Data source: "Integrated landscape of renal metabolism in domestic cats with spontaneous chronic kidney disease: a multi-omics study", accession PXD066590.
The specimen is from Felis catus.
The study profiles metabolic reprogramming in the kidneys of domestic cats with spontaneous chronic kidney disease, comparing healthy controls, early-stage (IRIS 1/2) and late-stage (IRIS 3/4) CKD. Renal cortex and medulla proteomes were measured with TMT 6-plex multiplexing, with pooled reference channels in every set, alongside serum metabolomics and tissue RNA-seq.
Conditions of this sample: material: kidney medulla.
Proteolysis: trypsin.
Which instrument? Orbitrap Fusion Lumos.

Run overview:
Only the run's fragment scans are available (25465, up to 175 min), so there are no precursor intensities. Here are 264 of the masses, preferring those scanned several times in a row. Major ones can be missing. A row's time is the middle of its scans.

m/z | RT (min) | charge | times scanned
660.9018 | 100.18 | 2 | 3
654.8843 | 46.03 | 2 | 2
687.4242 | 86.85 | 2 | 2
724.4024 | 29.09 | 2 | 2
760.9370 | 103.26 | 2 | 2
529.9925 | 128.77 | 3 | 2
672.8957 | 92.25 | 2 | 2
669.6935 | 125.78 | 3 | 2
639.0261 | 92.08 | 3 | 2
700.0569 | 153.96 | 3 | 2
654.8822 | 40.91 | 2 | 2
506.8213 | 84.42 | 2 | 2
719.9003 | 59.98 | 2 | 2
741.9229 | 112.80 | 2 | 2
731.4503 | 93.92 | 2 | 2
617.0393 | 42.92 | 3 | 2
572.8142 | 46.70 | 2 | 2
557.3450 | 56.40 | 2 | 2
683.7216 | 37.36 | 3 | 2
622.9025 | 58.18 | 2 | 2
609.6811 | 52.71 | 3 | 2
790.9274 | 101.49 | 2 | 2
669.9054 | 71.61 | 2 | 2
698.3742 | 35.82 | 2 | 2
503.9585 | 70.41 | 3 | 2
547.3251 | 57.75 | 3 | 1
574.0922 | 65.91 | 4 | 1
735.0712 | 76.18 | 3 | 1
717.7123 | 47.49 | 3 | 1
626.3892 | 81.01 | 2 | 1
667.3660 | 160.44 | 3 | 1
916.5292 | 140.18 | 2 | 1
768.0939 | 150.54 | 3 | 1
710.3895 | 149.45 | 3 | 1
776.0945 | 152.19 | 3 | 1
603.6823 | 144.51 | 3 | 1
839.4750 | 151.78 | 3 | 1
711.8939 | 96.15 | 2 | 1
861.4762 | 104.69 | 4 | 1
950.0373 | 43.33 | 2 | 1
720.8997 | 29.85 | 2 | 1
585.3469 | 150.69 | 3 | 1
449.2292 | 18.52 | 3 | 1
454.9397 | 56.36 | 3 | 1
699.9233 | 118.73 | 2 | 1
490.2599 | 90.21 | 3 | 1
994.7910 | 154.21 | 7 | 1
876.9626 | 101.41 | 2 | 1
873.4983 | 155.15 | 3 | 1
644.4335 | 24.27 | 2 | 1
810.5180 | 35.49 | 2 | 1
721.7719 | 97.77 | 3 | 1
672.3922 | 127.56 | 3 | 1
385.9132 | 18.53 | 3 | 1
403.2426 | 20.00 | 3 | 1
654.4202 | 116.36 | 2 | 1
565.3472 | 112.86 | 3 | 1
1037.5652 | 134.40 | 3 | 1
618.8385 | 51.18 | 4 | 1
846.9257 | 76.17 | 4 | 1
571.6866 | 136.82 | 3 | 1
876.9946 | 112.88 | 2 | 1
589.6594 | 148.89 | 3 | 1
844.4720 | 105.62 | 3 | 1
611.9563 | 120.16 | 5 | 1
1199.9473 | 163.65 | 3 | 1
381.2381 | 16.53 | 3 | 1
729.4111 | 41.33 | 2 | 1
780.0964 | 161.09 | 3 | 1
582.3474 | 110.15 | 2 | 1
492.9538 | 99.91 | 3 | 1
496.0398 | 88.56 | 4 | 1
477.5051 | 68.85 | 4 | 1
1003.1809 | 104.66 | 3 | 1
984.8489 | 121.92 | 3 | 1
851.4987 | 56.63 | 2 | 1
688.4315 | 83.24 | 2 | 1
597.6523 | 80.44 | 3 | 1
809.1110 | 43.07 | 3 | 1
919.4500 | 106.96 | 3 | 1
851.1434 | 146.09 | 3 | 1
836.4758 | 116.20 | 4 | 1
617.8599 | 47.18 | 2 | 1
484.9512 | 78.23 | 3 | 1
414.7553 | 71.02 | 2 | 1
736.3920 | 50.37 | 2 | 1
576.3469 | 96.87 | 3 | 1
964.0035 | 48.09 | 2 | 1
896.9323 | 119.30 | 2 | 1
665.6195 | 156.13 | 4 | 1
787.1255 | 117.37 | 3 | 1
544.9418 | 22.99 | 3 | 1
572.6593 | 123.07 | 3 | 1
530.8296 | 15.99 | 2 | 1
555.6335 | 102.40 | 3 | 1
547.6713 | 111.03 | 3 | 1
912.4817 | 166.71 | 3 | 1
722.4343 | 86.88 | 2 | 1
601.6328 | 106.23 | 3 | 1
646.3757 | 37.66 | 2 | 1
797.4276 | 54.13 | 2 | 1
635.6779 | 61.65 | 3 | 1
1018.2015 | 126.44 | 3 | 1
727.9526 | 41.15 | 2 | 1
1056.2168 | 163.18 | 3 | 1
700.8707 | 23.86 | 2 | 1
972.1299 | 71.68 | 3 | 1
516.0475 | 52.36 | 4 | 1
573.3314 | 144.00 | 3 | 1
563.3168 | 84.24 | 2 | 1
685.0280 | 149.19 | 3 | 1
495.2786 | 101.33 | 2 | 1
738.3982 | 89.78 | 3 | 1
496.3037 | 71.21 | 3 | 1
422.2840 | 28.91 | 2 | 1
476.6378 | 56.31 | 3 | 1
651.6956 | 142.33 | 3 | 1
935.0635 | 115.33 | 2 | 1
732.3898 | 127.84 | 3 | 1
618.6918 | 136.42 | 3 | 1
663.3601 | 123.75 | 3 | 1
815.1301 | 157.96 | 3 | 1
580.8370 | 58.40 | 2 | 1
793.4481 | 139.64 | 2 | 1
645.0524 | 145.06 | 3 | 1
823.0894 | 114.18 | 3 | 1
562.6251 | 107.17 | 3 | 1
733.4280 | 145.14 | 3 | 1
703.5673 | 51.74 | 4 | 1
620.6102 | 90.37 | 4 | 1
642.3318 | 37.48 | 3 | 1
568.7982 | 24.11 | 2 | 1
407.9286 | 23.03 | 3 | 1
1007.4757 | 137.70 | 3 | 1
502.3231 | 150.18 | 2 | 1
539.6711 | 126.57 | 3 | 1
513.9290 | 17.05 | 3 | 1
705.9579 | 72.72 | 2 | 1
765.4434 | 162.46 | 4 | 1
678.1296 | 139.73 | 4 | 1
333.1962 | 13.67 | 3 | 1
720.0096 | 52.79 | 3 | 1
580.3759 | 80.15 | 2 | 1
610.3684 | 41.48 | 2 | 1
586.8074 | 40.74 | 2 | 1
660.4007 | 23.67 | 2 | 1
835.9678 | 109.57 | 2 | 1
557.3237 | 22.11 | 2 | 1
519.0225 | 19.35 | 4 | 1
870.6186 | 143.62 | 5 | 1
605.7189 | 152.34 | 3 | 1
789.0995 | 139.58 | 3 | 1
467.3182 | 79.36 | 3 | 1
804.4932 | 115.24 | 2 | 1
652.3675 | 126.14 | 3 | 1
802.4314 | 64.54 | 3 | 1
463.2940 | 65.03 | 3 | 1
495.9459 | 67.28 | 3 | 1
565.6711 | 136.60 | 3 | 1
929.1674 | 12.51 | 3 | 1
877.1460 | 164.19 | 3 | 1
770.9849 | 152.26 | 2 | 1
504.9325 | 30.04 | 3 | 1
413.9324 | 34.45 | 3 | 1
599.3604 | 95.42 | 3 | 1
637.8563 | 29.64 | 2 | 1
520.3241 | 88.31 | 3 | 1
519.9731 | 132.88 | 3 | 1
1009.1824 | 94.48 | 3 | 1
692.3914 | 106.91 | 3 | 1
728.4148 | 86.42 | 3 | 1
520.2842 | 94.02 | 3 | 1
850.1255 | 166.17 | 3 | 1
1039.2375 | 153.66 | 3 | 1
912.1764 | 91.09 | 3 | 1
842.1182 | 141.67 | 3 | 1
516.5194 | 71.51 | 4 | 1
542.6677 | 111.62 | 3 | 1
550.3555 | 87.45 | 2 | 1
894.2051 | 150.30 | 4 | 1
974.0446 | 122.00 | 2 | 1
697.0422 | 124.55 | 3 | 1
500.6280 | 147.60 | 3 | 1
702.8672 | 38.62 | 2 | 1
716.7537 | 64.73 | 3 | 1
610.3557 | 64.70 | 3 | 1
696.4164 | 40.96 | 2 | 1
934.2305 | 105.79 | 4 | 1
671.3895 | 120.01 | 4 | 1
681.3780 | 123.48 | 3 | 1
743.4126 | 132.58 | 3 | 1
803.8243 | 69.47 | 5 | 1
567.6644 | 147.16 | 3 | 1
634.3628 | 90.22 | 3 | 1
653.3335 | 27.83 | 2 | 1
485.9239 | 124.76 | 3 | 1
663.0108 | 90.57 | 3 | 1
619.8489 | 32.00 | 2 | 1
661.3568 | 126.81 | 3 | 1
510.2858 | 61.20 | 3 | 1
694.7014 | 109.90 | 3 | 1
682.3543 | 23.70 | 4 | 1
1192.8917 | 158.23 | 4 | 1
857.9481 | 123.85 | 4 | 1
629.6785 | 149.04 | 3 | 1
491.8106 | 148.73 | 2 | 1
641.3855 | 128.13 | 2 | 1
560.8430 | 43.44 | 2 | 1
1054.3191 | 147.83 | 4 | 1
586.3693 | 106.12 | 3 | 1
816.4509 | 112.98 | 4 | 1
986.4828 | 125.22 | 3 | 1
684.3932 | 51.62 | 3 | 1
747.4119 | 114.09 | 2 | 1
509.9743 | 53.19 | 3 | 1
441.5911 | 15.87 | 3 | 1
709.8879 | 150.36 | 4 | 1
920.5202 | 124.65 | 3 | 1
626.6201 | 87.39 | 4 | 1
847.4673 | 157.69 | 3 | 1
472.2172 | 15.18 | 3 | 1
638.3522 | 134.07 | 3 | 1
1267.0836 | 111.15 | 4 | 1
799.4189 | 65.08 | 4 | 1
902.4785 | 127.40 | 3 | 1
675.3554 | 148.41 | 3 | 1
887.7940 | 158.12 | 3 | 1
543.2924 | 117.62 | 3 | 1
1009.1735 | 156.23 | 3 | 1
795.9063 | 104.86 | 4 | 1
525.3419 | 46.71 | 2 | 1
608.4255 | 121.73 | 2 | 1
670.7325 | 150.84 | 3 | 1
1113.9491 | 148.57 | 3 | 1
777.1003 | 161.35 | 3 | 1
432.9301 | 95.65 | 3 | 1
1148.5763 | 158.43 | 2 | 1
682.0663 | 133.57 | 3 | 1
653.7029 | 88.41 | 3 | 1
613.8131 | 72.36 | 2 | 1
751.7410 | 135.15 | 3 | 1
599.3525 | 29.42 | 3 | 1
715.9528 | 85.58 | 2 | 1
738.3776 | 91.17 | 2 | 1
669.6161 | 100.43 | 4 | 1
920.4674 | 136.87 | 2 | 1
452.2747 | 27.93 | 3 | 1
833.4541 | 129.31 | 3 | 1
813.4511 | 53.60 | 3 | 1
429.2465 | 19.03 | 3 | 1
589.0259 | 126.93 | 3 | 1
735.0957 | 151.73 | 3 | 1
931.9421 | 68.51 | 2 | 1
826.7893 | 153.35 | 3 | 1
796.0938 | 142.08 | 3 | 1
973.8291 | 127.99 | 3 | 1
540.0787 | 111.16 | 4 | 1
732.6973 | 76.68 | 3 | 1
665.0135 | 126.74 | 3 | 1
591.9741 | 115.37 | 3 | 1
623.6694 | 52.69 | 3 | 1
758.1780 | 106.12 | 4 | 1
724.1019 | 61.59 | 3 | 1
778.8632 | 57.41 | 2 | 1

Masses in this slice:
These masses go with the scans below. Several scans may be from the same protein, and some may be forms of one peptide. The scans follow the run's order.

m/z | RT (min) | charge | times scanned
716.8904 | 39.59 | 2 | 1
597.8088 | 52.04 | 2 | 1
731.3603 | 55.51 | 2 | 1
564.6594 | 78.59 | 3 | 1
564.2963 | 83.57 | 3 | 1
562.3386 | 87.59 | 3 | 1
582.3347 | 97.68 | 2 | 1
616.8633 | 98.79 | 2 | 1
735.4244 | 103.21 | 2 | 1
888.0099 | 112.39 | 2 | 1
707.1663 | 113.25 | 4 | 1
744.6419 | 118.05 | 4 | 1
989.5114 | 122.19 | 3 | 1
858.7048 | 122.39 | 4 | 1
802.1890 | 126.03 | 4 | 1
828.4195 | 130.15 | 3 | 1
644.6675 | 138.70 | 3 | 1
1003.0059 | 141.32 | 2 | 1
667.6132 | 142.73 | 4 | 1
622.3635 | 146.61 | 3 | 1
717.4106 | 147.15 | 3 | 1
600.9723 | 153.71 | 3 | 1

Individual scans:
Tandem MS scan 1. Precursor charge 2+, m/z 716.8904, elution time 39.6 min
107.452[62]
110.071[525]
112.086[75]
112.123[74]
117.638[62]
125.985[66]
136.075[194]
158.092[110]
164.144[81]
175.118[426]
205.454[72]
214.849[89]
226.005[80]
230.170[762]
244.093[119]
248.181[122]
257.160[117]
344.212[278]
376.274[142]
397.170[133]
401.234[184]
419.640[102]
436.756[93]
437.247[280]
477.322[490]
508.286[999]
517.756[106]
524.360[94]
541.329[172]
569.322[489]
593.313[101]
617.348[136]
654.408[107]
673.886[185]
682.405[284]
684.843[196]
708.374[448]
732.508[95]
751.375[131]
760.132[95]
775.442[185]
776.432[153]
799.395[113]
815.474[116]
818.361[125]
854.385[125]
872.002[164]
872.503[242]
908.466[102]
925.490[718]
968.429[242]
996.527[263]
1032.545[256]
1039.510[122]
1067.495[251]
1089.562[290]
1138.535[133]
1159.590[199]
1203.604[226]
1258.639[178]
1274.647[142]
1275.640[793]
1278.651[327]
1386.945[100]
Sequence: (+229.16)-NGPALQDAYVR, 99%
From: Drebrin like (A0ABI7X5Z9)
Interpreted peaks: 112.086 = imm(R-NH3), 136.075 = imm(Y), 158.092 = y1-NH3+, 175.118 = y1+, 230.170 = whole tag, 244.093 = int(QD), 257.160 = y2-NH3+, 344.212 = b1+, 401.234 = b2+, 437.247 = y3+, 508.286 = y4+, 541.329 = a4+, 569.322 = b4+, 654.408 = a5+, 682.405 = b5+, 708.374 = parent-NH3++, 751.375 = y6+, 908.466 = b7-NH3+, 925.490 = b7+, 996.527 = b8+, 1032.545 = y9+, 1089.562 = y10+, 1159.590 = b9+

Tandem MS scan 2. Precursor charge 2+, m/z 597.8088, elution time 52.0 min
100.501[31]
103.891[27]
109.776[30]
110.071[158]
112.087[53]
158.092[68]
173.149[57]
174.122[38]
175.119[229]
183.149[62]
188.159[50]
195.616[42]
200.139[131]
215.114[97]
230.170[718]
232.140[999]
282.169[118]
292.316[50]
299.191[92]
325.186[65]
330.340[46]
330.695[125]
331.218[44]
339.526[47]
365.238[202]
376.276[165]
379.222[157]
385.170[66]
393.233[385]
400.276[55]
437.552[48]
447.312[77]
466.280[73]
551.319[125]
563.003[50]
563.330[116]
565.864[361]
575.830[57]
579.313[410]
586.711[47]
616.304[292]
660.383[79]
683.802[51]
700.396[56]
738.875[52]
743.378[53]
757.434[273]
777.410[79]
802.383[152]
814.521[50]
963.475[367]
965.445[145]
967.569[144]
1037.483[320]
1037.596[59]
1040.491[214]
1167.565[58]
Sequence: (+229.16)-YWPTADGR, 98%
From: PABS domain-containing protein (SMS, A0ABI7VXD0)
Interpreted peaks: 112.087 = imm(R-NH3), 158.092 = y1-NH3+, 175.119 = y1+, 215.114 = y2-NH3+, 230.170 = whole tag, 232.140 = y2+, 365.238 = a1+, 385.170 = int(PTAD), 393.233 = b1+, 551.319 = a2+, 579.313 = b2+, 616.304 = y6+, 777.410 = b4+, 802.383 = y7+, 963.475 = b6+

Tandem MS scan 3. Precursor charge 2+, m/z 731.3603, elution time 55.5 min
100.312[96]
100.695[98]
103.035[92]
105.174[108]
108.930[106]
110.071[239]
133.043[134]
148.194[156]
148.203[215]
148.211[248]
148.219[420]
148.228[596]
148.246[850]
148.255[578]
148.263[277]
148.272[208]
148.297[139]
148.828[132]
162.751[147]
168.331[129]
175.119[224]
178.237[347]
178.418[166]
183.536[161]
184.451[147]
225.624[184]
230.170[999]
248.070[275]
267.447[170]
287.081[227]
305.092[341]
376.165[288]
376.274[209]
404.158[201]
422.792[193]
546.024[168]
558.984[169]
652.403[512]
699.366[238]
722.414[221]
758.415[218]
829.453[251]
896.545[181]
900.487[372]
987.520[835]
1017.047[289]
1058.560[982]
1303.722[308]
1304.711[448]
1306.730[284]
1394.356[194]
Sequence: C(+57.02)SGVASAAAAAVEAAR, 99%
From: Nicotinate-nucleotide pyrophosphorylase [carboxylating] (QPRT, A0ABI8AAB2)
Interpreted peaks: 133.043 = a1+, 175.119 = y1+, 248.070 = b2+, 287.081 = b3-H2O+, 305.092 = b3+, 376.165 = a4+, 404.158 = b4+, 758.415 = y8+, 829.453 = y9+, 900.487 = y10+, 987.520 = y11+, 1058.560 = y12+

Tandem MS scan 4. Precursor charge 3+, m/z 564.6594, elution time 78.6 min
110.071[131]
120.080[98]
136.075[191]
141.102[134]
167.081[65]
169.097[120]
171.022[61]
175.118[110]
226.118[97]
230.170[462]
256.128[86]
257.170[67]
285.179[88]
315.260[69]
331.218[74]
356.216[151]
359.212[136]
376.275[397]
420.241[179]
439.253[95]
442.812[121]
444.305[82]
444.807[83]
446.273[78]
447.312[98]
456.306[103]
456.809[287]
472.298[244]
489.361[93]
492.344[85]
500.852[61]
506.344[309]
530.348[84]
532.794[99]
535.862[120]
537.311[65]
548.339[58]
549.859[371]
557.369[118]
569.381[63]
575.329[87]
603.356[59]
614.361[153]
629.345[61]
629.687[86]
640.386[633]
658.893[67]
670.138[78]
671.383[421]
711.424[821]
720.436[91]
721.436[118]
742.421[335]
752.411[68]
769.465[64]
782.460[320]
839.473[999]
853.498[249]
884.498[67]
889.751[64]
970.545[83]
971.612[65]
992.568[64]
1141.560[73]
Sequence: (+229.16)-ELPAAAAPAGPASLAR, 99%
From: 6-phosphogluconolactonase (PGLS, A0ABI8AAY0)
Interpreted peaks: 141.102 = int(PA-CO), 169.097 = int(PA), 175.118 = y1+, 226.118 = int(PAG), 230.170 = whole tag, 256.128 = int(PAS), 331.218 = a1+, 359.212 = b1+, 420.241 = y9++, 444.305 = a2+, 446.273 = y4+, 472.298 = b2+, 614.361 = y6+, 640.386 = b4+, 671.383 = y7+, 711.424 = b5+, 742.421 = y8+, 782.460 = b6+, 839.473 = y9+, 853.498 = b7+

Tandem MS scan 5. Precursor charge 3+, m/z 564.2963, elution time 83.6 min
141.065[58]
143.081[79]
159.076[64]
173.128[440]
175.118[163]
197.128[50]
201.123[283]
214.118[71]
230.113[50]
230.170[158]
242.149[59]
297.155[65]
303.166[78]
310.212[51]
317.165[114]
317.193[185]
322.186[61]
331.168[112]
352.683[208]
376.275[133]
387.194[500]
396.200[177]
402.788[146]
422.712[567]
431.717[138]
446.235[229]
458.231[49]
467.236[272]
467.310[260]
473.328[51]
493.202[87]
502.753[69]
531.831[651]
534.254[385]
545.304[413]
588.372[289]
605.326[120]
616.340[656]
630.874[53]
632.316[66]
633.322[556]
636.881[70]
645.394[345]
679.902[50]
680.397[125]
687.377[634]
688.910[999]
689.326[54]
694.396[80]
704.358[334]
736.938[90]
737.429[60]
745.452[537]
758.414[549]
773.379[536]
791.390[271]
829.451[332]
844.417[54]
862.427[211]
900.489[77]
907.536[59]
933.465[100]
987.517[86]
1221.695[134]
Relative to scan 3, this peptide measures about 229.16 Da heavier. Recurring here: scan 3's y1+, y8+, y9+, y10+ and y11+. Shifted by that mass: scan 3's b3+ to 534.254, b4+ to 633.322.
Sequence: (+229.16)-C(+57.02)SGVASAAAAAVEAAR, 99%
From: Nicotinate-nucleotide pyrophosphorylase [carboxylating] (QPRT, A0ABI8AAB2)
Interpreted peaks: 141.065 = int(AS-H2O), 143.081 = int(AA), 159.076 = int(AS), 175.118 = y1+, 214.118 = int(AAA), 230.113 = int(ASA), 230.170 = whole tag, 242.149 = int(AAV), 317.193 = y3+, 446.235 = y4+, 534.254 = b3+, 545.304 = y5+, 605.326 = a4+, 616.340 = y6+, 633.322 = b4+, 687.377 = y7+, 704.358 = b5+, 758.414 = y8+, 773.379 = b6-H2O+, 791.390 = b6+, 829.451 = y9+, 844.417 = b7-H2O+, 862.427 = b7+, 900.489 = y10+, 933.465 = b8+, 987.517 = y11+

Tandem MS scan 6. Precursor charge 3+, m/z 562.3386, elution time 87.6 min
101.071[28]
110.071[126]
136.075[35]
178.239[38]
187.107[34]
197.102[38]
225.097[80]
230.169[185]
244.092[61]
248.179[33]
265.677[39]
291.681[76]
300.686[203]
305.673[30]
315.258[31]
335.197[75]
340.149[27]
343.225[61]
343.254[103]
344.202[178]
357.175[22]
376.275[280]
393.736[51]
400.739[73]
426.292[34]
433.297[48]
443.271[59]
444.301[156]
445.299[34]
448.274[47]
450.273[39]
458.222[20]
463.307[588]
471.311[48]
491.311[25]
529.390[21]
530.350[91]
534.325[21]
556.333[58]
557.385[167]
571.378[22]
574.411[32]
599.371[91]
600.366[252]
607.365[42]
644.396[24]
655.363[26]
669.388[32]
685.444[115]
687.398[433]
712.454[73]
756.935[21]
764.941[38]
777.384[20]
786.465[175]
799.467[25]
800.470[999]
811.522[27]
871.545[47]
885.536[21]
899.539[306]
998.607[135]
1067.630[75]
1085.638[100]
Sequence: (+229.16)-ITLQDVVSHSK(+229.16), 99%
From: IQ motif containing GTPase activating protein 1 (IQGAP1, A0ABI7Y4J9)
Interpreted peaks: 101.071 = imm(Q), 110.071 = imm(H), 187.107 = int(VS), 197.102 = int(SH-CO), 225.097 = int(SH), 230.169 = whole tag, 244.092 = int(QD), 291.681 = y3-H2O++, 300.686 = y3++, 315.258 = a1+, 335.197 = y4-H2O++, 343.254 = b1+, 344.202 = y4++, 357.175 = int(LQD), 376.275 = y1+, 393.736 = y5++, 426.292 = b2-H2O+, 443.271 = y6++, 444.301 = b2+, 445.299 = y2-H2O+, 458.222 = int(TLQD), 463.307 = y2+, 529.390 = a3+, 556.333 = parent-H2O+++, 557.385 = b3+, 600.366 = y3+, 655.363 = b10++, 669.388 = y4-H2O+, 685.444 = b4+, 687.398 = y4+, 786.465 = y5+, 800.470 = b5+, 871.545 = a6+, 885.536 = y6+, 899.539 = b6+, 998.607 = b7+, 1067.630 = b8-H2O+, 1085.638 = b8+

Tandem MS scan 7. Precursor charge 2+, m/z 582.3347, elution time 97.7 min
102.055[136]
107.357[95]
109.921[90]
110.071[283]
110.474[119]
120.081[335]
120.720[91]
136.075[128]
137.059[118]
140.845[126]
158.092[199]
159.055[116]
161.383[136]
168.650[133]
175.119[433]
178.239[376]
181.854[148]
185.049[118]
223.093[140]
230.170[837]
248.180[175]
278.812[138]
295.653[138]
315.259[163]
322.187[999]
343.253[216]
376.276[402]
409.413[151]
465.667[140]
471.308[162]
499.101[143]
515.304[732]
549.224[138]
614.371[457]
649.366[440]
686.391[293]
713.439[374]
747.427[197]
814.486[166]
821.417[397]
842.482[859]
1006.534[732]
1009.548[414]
Sequence: (+229.16)-IGDVVEFR, 99%
From: NADH-cytochrome b5 reductase (CYB5R1, A0ABI7XJ57)
Interpreted peaks: 102.055 = imm(E), 120.081 = imm(F), 158.092 = y1-NH3+, 175.119 = y1+, 230.170 = whole tag, 315.259 = a1+, 322.187 = y2+, 343.253 = b1+, 515.304 = b3+, 614.371 = b4+, 649.366 = y5+, 713.439 = b5+, 814.486 = a6+, 821.417 = y7+, 842.482 = b6+

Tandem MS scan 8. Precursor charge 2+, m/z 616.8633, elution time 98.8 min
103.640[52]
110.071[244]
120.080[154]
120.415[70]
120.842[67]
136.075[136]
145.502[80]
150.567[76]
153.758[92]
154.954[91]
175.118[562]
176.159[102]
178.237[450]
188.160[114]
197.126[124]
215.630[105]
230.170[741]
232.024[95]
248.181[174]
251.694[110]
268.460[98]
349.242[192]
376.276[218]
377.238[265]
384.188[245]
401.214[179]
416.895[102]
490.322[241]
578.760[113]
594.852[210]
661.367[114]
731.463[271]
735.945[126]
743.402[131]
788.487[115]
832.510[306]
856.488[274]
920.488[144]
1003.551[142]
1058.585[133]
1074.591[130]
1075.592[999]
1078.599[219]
Sequence: (+229.16)-FLQLTPER, 95%
From: Superoxide dismutase copper chaperone (CCS, A0ABI8AS91)
Interpreted peaks: 120.080 = imm(F), 175.118 = y1+, 230.170 = whole tag, 349.242 = a1+, 377.238 = b1+, 384.188 = y3-NH3+, 401.214 = y3+, 490.322 = b2+, 731.463 = b4+, 743.402 = y6+, 832.510 = b5+, 856.488 = y7+

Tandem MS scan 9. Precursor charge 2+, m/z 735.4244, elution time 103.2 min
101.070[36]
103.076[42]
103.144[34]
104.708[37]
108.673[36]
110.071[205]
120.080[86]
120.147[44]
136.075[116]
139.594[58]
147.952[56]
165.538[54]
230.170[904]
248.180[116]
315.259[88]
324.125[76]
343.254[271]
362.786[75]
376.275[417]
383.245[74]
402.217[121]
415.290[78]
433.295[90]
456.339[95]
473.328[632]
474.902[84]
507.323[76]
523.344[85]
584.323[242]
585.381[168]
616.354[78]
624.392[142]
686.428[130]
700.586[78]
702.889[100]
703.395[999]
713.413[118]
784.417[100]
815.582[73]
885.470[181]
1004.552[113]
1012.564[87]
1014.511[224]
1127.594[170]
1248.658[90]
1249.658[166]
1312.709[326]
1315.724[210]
Sequence: (+229.16)-LLETC(+57.02)TFK(+229.16), 99%
From: Spectrin repeat containing nuclear envelope protein 2 (SYNE2, A0ABI7ZZI7)
Interpreted peaks: 120.080 = imm(F), 230.170 = whole tag, 315.259 = a1+, 343.254 = b1+, 376.275 = y1+, 456.339 = b2+, 523.344 = y2+, 585.381 = b3+, 624.392 = y3+, 686.428 = b4+, 784.417 = y4+, 885.470 = y5+, 1014.511 = y6+, 1127.594 = y7+

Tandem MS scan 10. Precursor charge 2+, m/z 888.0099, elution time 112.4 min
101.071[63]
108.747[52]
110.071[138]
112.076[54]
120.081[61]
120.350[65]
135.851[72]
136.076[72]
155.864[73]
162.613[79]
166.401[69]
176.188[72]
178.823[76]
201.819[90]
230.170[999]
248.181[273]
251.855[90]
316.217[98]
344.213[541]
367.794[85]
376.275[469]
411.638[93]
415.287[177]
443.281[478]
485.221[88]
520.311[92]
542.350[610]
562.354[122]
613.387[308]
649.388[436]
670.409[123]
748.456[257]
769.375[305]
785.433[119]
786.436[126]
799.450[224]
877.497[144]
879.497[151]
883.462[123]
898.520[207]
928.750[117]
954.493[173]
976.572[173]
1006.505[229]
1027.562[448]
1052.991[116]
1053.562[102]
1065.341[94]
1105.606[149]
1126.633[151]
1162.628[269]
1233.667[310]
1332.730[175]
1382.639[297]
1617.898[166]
Sequence: (+229.16)-NVVAGEVEVSWK(+229.16), 99%
From: Villin-1 (VIL1, A0ABI7YPH3)
Interpreted peaks: 230.170 = whole tag, 316.217 = a1+, 344.213 = b1+, 376.275 = y1+, 415.287 = a2+, 443.281 = b2+, 542.350 = b3+, 562.354 = y2+, 613.387 = b4+, 649.388 = y3+, 670.409 = b5+, 748.456 = y4+, 799.450 = b6+, 877.497 = y5+, 879.497 = parent-NH3++, 898.520 = b7+, 976.572 = y6+, 1027.562 = b8+, 1105.606 = y7+, 1126.633 = b9+, 1162.628 = y8+, 1233.667 = y9+, 1332.730 = y10+

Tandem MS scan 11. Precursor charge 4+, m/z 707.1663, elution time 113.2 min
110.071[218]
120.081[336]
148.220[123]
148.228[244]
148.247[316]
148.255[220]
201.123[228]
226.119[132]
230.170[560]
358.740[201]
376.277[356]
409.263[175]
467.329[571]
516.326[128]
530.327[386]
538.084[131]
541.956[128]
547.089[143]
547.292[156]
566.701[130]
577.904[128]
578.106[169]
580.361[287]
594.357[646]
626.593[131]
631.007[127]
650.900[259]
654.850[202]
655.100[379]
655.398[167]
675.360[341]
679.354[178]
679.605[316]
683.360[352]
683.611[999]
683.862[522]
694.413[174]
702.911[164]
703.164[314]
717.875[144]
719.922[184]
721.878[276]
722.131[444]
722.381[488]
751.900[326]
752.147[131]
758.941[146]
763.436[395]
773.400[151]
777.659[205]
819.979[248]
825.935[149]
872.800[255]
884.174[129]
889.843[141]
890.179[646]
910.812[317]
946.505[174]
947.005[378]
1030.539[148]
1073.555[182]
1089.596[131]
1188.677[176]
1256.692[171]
Sequence: (+229.16)-K(+229.16)ETLEQLSEFNDSLK(+229.16)K(+229.16), 99%
From: Beta-catenin-interacting ICAT domain-containing protein (LZIC, A0ABI8A655)
Interpreted peaks: 120.081 = imm(F), 230.170 = whole tag, 358.740 = b2++, 376.277 = y1+, 409.263 = b3++, 467.329 = y4++, 516.326 = y5-NH3++, 530.327 = b5++, 594.357 = b6++, 650.900 = b7++, 655.398 = y7++, 694.413 = b8++, 702.911 = parent-NH3++++, 703.164 = parent-NH3++++ 13C, 719.922 = y8++, 758.941 = b9++, 763.436 = y9++, 819.979 = y10++, 947.005 = b12++

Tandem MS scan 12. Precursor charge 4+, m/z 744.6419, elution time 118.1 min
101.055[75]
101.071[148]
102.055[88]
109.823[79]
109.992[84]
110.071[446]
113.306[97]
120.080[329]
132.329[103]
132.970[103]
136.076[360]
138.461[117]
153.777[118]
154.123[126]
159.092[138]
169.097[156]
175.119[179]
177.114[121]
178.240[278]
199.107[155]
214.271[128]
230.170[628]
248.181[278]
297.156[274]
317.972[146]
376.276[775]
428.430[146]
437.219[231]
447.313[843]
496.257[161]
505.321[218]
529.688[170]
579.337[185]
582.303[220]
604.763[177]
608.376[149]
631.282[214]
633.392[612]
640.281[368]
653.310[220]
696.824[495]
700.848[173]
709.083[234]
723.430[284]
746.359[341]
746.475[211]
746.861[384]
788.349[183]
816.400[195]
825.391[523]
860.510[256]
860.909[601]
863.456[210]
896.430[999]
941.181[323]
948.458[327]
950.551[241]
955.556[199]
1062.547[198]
Sequence: (+229.16)-EDC(+57.02)PGPN(+0.98)HAALVTGAAPAQAALWAK(+229.16), 95%
From: Nicotinate-nucleotide pyrophosphorylase [carboxylating] (QPRT, A0ABI8AAB2)
Interpreted peaks: 101.071 = imm(Q), 102.055 = imm(E), 110.071 = imm(H), 159.092 = imm(W), 169.097 = int(AP), 230.170 = whole tag, 297.156 = int(PAQ), 376.276 = y1+, 447.313 = y2+, 604.763 = b9++, 631.282 = b10-H2O++, 633.392 = y3+, 640.281 = b10++, 696.824 = b11++, 746.359 = b12++, 746.475 = y4+, 746.861 = b12++ 13C, 788.349 = b5+, 825.391 = b14++, 860.909 = b15++, 896.430 = b16++

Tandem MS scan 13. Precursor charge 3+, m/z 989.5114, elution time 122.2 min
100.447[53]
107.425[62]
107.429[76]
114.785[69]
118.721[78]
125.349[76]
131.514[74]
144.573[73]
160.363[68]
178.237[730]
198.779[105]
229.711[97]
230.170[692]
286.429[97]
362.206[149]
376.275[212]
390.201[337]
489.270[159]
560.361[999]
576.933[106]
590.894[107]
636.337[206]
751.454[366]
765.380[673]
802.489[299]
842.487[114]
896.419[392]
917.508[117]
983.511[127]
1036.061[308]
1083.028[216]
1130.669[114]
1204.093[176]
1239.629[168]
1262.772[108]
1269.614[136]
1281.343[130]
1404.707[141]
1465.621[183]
Sequence: (+229.16)-C(+57.02)VFEMPNENDK(+229.16)LNDLEPSK(+229.16), 99%
From: Vesicle-associated membrane protein-associated protein A (VAPA, A0ABI7WAU4)
Interpreted peaks: 230.170 = whole tag, 362.206 = a1+, 376.275 = y1+, 390.201 = b1+, 489.270 = b2+, 560.361 = y3+, 636.337 = b3+, 751.454 = y9++, 765.380 = b4+, 802.489 = y5+, 896.419 = b5+, 917.508 = y6+, 983.511 = parent-H2O+++, 1036.061 = y14++, 1083.028 = b14++, 1204.093 = b16++, 1239.629 = y17++, 1465.621 = b10+

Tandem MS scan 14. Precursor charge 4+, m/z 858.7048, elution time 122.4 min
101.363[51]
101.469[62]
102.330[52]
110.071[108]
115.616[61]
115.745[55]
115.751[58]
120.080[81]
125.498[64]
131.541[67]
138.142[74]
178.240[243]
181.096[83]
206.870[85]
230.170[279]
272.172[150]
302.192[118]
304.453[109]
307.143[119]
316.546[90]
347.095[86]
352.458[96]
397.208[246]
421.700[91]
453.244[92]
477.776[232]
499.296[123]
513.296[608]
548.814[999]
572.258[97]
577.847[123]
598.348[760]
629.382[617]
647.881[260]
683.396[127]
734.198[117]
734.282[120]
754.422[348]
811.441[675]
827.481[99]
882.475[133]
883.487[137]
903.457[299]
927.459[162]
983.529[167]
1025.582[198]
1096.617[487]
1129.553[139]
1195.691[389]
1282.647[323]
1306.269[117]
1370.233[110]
Sequence: (+42.01)-AASK(+229.16)PVEAAVVAAAAPSSGSGVGGGGATAGPGTGGLPR, 90%
From: Translocase of outer mitochondrial membrane 70 (TOMM70, A0ABI7X7H0)
Interpreted peaks: 230.170 = whole tag, 272.172 = y2+, 397.208 = int(PVEA), 477.776 = b7++, 499.296 = y5+, 513.296 = b8++, 548.814 = b9++, 598.348 = b10++, 629.382 = b4+, 647.881 = b11++, 683.396 = b12++, 754.422 = y8+, 811.441 = y9+, 882.475 = y10+, 927.459 = y23++, 983.529 = y11+, 1025.582 = b8+, 1096.617 = b9+, 1195.691 = b10+, 1282.647 = y16+

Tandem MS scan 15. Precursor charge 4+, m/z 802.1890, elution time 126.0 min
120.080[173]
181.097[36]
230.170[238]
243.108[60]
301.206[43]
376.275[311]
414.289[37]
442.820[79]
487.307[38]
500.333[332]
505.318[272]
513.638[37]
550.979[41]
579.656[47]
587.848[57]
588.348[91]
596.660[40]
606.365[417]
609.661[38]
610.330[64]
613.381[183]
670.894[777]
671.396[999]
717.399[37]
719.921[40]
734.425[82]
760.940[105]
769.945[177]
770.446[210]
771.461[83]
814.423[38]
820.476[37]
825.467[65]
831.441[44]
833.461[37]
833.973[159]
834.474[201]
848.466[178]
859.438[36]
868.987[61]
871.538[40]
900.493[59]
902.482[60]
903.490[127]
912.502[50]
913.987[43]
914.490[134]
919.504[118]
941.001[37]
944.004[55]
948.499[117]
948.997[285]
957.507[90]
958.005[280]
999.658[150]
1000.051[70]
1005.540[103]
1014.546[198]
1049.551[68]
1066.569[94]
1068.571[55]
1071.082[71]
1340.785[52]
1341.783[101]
Sequence: (+229.16)-AILK(+229.16)DPEDPTQC(+57.02)SLLFANQTEK(+229.16), 99%
From: NADH-cytochrome b5 reductase (CYB5R1, A0ABI7XJ57)
Interpreted peaks: 120.080 = imm(F), 230.170 = whole tag, 243.108 = int(NQ), 301.206 = b1+, 376.275 = y1+, 414.289 = b2+, 442.820 = b4++, 487.307 = y2-H2O+, 500.333 = b5++, 505.318 = y2+, 606.365 = y3+, 613.381 = b7++, 670.894 = b8++, 671.396 = b8++ 13C, 717.399 = y4-NH3+, 734.425 = y4+, 760.940 = b10-H2O++, 769.945 = b10++, 770.446 = b10++ 13C, 825.467 = b11-NH3++, 831.441 = y5-NH3+, 833.973 = b11++, 834.474 = b11++ 13C, 848.466 = y5+, 902.482 = y6-NH3+, 913.987 = b12++, 919.504 = y6+, 948.499 = b13-H2O++, 948.997 = b13-NH3++, 957.507 = b13++, 999.658 = b5+, 1005.540 = b14-NH3++, 1049.551 = y7-NH3+, 1066.569 = y7+, 1340.785 = b8+

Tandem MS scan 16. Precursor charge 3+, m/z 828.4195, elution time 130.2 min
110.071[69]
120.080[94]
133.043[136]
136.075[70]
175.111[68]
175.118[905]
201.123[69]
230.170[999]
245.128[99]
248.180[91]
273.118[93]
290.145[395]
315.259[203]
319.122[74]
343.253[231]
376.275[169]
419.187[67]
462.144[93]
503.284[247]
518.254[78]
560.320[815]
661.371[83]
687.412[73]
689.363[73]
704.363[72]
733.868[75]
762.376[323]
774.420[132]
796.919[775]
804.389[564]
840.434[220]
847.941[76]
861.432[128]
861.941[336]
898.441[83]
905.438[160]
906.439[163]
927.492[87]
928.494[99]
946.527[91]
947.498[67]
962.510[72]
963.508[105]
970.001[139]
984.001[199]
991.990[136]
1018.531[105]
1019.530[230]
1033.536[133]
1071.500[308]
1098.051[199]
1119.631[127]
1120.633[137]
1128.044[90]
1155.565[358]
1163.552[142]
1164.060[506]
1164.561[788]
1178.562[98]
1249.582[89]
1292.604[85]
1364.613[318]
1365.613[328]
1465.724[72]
Sequence: (+229.16)-LC(+57.02)WDTLC(+57.02)ADK(+229.16)PFVEDR, 99%
From: Lysosomal alpha-mannosidase (MAN2B1, O46432)
Interpreted peaks: 120.080 = imm(F), 133.043 = imm(C(cam)), 175.118 = y1+, 230.170 = whole tag, 245.128 = int(PF), 273.118 = y2-NH3+, 290.145 = y2+, 315.259 = a1+, 343.253 = b1+, 419.187 = y3+, 462.144 = int(C(+57.02)WD), 503.284 = b2+, 518.254 = y4+, 560.320 = y7++, 661.371 = a3+, 689.363 = b3+, 704.363 = int(C(+57.02)ADK(+229.16)), 762.376 = y6+, 804.389 = b4+, 840.434 = y12++, 861.432 = b10++, 905.438 = b5+, 906.439 = b5+ 13C, 1119.631 = y7+, 1120.633 = y7+ 13C, 1249.582 = b8+, 1364.613 = b9+, 1365.613 = b9+ 13C, 1465.724 = y10+

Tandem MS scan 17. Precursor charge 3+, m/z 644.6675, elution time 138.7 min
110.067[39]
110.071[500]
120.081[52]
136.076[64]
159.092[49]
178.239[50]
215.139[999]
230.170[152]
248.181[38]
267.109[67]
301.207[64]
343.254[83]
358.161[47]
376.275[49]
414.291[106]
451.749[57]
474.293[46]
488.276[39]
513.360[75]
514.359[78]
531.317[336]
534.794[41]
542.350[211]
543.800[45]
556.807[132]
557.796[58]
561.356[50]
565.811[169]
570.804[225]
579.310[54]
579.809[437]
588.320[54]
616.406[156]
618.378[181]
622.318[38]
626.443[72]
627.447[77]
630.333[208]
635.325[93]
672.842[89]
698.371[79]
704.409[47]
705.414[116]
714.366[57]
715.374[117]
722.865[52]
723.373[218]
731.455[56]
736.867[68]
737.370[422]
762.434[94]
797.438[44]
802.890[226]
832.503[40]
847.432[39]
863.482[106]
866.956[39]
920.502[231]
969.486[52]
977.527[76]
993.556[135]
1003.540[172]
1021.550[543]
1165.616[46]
Sequence: (+229.16)-AIQYGTGTHEWMLPV, 99%
From: Branched-chain-amino-acid aminotransferase (BCAT2, A0ABI8AA92)
Interpreted peaks: 110.071 = imm(H), 136.076 = imm(Y), 159.092 = imm(W), 215.139 = y2+, 230.170 = whole tag, 267.109 = int(HE), 301.207 = b1+, 414.291 = b2+, 514.359 = a3+, 542.350 = b3+, 570.804 = b9-H2O++, 579.809 = b9++, 635.325 = b10-H2O++, 705.414 = b4+, 737.370 = b11++, 762.434 = b5+, 802.890 = b12++, 863.482 = b6+, 920.502 = b7+, 993.556 = a8+, 1003.540 = b8-H2O+, 1021.550 = b8+

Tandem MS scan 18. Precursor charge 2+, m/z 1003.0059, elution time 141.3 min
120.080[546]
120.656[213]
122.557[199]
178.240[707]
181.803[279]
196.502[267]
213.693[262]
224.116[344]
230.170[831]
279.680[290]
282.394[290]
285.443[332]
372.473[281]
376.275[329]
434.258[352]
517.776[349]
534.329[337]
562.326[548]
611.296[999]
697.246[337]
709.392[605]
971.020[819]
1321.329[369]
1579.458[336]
Sequence: (+229.16)-GFQFVSSSLPDIC(+57.02)YR, 90%
From: CCHC-type domain-containing protein (CNBP, A0ABI7WW37)
Interpreted peaks: 120.080 = imm(F), 230.170 = whole tag, 434.258 = b2+, 534.329 = a3+, 562.326 = b3+, 611.296 = y4+, 709.392 = b4+

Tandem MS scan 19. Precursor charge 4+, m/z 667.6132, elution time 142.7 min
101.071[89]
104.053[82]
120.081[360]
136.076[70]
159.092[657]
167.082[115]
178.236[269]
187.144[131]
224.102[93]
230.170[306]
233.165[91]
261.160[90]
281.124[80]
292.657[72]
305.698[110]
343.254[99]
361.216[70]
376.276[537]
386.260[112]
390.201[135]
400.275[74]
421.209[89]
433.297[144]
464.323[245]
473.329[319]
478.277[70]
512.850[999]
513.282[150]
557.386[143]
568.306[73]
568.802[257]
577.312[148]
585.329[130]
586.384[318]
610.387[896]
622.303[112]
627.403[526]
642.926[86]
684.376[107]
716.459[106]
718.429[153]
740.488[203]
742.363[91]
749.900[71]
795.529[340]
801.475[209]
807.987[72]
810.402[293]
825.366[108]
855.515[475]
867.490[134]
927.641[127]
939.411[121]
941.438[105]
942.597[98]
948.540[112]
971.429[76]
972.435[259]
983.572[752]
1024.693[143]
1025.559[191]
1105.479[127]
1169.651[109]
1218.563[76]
Sequence: (+229.16)-LGLNLDQWMTIQSAEQPHK(+229.16), 99%
From: NADH dehydrogenase [ubiquinone] iron-sulfur protein 5 (NDUFS5, A0ABI8AEE7)
Interpreted peaks: 101.071 = imm(Q), 104.053 = imm(M), 159.092 = imm(W), 230.170 = whole tag, 305.698 = y3++, 343.254 = b1+, 361.216 = y4-NH3++, 376.276 = y1+, 400.275 = b2+, 513.282 = y7++, 568.306 = y8-H2O++, 568.802 = y8-NH3++, 577.312 = y8++, 610.387 = y3+, 627.403 = b4+, 684.376 = y10++, 740.488 = b5+, 749.900 = y11++, 855.515 = b6+, 867.490 = y5+, 983.572 = b7+, 1025.559 = y7+, 1169.651 = b8+
Likely interfering peptide: (+229.16)-TLLPM(+15.99)PGVMVGDIGK(+229.16), 3+, precursor 668.05. Ions: 433.297 = y2+, 557.386 = b3+, 718.429 = y5+, 801.475 = b5+, 948.540 = y7+

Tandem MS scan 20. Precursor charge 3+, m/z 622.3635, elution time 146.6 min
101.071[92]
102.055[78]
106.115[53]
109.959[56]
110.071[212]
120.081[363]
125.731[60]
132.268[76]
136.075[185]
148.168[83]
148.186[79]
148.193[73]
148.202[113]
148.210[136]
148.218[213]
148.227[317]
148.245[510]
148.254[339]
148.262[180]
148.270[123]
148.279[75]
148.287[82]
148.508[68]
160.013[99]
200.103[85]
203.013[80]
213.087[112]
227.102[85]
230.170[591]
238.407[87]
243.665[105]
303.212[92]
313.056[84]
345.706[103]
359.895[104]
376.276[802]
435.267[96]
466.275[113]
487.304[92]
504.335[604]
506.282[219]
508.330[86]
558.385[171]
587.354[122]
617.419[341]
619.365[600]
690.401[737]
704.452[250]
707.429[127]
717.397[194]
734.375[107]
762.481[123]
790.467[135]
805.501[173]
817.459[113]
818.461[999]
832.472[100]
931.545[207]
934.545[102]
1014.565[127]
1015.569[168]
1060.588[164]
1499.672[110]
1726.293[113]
Sequence: (+229.16)-EFLAQLETSLQK(+229.16), 99%
From: Spectrin repeat containing nuclear envelope protein 2 (SYNE2, A0ABI7ZZI7)
Interpreted peaks: 101.071 = imm(Q), 102.055 = imm(E), 120.081 = imm(F), 200.103 = int(AQ), 230.170 = whole tag, 376.276 = y1+, 487.304 = y2-NH3+, 504.335 = y2+, 506.282 = b2+, 617.419 = y3+, 619.365 = b3+, 690.401 = b4+, 704.452 = y4+, 790.467 = a5+, 805.501 = y5+, 818.461 = b5+, 931.545 = b6+, 934.545 = y6+, 1060.588 = b7+

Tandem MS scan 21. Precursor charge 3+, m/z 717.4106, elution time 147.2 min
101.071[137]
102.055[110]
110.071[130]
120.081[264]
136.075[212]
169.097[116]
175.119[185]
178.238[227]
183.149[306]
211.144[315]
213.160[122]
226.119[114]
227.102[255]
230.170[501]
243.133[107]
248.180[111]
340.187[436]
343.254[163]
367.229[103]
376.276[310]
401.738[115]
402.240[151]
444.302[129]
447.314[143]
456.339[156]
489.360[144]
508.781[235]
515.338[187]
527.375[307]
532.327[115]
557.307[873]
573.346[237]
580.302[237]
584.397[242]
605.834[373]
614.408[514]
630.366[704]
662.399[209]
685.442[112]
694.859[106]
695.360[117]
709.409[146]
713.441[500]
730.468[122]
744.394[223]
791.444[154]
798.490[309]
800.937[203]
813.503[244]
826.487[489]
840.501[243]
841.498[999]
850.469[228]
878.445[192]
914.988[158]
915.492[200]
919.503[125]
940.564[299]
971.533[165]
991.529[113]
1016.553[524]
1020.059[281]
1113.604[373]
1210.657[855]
Sequence: (+229.16)-LLAGEQVPPPQELGGLFR, 99%
From: Secernin-2 (SCRN2, A0ABI8AJR8)
Interpreted peaks: 101.071 = imm(Q), 102.055 = imm(E), 120.081 = imm(F), 175.119 = y1+, 226.119 = int(PQ), 230.170 = whole tag, 243.133 = int(EL), 343.254 = b1+, 456.339 = b2+, 508.781 = y9++, 527.375 = b3+, 557.307 = y10++, 584.397 = b4+, 605.834 = y11++, 662.399 = y6+, 685.442 = a5+, 713.441 = b5+, 791.444 = y7+, 813.503 = a6+, 841.498 = b6+, 919.503 = y8+, 940.564 = b7+, 1016.553 = y9+, 1113.604 = y10+, 1210.657 = y11+
Likely interfering peptide: (+229.16)-ALTVPELTQQMFDAK(+229.16), 3+, precursor 717.40. Ions: 376.276 = y1+, 447.314 = y2+, 515.338 = b3+, 614.408 = b4+, 709.409 = y4+, 840.501 = b6+

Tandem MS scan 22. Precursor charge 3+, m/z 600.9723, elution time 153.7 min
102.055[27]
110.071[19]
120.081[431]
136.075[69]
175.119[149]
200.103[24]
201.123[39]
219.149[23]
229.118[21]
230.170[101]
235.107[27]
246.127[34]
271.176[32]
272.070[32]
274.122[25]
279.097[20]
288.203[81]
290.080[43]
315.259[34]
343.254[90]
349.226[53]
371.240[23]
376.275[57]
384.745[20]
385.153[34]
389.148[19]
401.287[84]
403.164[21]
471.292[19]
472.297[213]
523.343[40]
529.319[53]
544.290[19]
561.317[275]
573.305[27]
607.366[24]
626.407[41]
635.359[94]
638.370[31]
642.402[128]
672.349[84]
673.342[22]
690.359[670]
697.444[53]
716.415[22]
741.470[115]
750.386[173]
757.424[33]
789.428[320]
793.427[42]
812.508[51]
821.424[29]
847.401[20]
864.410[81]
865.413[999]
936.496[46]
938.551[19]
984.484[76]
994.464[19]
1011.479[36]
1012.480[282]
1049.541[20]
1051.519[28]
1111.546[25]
Sequence: (+229.16)-IEYDDFVEC(+57.02)LLR, 99%
From: NADH dehydrogenase [ubiquinone] iron-sulfur protein 5 (NDUFS5, A0ABI8AEE7)
Interpreted peaks: 102.055 = imm(E), 120.081 = imm(F), 136.075 = imm(Y), 175.119 = y1+, 201.123 = int(VE-CO), 229.118 = int(VE), 230.170 = whole tag, 246.127 = int(C(+57.02)L-CO), 271.176 = y2-NH3+, 272.070 = int(EC(+57.02)-H2O), 274.122 = int(C(+57.02)L), 279.097 = int(YD), 288.203 = y2+, 290.080 = int(EC(+57.02)), 315.259 = a1+, 343.254 = b1+, 385.153 = int(EC(+57.02)L-H2O), 389.148 = int(VEC(+57.02)), 401.287 = y3+, 403.164 = int(EC(+57.02)L), 472.297 = b2+, 544.290 = y4-NH3+, 561.317 = y4+, 607.366 = a3+, 635.359 = b3+, 672.349 = y5-H2O+, 690.359 = y5+, 750.386 = b4+, 789.428 = y6+, 847.401 = b5-H2O+, 865.413 = b5+, 936.496 = y7+, 984.484 = a6+, 994.464 = b6-H2O+, 1012.480 = b6+, 1051.519 = y8+, 1111.546 = b7+

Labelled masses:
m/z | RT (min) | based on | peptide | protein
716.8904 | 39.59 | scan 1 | (+229.16)-NGPALQDAYVR | Drebrin like (A0ABI7X5Z9)
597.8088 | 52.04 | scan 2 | (+229.16)-YWPTADGR | SMS
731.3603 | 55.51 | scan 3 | C(+57.02)SGVASAAAAAVEAAR | QPRT
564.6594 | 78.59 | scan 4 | (+229.16)-ELPAAAAPAGPASLAR | PGLS
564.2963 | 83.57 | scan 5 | (+229.16)-C(+57.02)SGVASAAAAAVEAAR | QPRT
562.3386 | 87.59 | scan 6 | (+229.16)-ITLQDVVSHSK(+229.16) | IQGAP1
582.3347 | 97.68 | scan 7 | (+229.16)-IGDVVEFR | CYB5R1
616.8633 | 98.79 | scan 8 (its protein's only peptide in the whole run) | (+229.16)-FLQLTPER | CCS (rests on one peptide)
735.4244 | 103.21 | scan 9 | (+229.16)-LLETC(+57.02)TFK(+229.16) | SYNE2
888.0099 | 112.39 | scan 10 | (+229.16)-NVVAGEVEVSWK(+229.16) | VIL1
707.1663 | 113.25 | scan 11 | (+229.16)-K(+229.16)ETLEQLSEFNDSLK(+229.16)K(+229.16) | LZIC
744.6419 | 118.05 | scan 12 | (+229.16)-EDC(+57.02)PGPN(+0.98)HAALVTGAAPAQAALWAK(+229.16) | QPRT
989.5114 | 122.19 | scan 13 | (+229.16)-C(+57.02)VFEMPNENDK(+229.16)LNDLEPSK(+229.16) | VAPA
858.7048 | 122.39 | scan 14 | (+42.01)-AASK(+229.16)PVEAAVVAAAAPSSGSGVGGGGATAGPGTGGLPR | TOMM70
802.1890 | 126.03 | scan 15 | (+229.16)-AILK(+229.16)DPEDPTQC(+57.02)SLLFANQTEK(+229.16) | CYB5R1
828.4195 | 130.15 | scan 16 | (+229.16)-LC(+57.02)WDTLC(+57.02)ADK(+229.16)PFVEDR | MAN2B1
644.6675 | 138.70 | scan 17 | (+229.16)-AIQYGTGTHEWMLPV | BCAT2
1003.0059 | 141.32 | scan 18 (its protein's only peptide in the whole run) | (+229.16)-GFQFVSSSLPDIC(+57.02)YR | CNBP (rests on one peptide)
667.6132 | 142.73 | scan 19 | (+229.16)-LGLNLDQWMTIQSAEQPHK(+229.16) | NDUFS5
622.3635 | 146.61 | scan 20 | (+229.16)-EFLAQLETSLQK(+229.16) | SYNE2
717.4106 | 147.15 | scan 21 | (+229.16)-LLAGEQVPPPQELGGLFR | SCRN2
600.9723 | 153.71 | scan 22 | (+229.16)-IEYDDFVEC(+57.02)LLR | NDUFS5

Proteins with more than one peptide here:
- Scans 3, 5 and 12: 2 peptides of Nicotinate-nucleotide pyrophosphorylase [carboxylating] (QPRT, A0ABI8AAB2). These scans cover residues 30-54 and 116-131 of its 304 residues.
- Scans 7 and 15: 2 peptides of NADH-cytochrome b5 reductase (CYB5R1, A0ABI7XJ57). These scans cover residues 140-147 and 197-218 of its 305 residues.
- Scans 9 and 20: 2 peptides of Spectrin repeat containing nuclear envelope protein 2 (SYNE2, A0ABI7ZZI7). These scans cover residues 530-541 and 1432-1439 of its 6849 residues.
- Scans 19 and 22: 2 peptides of NADH dehydrogenase [ubiquinone] iron-sulfur protein 5 (NDUFS5, A0ABI8AEE7). These scans cover residues 82-100 and 130-141 of its 214 residues.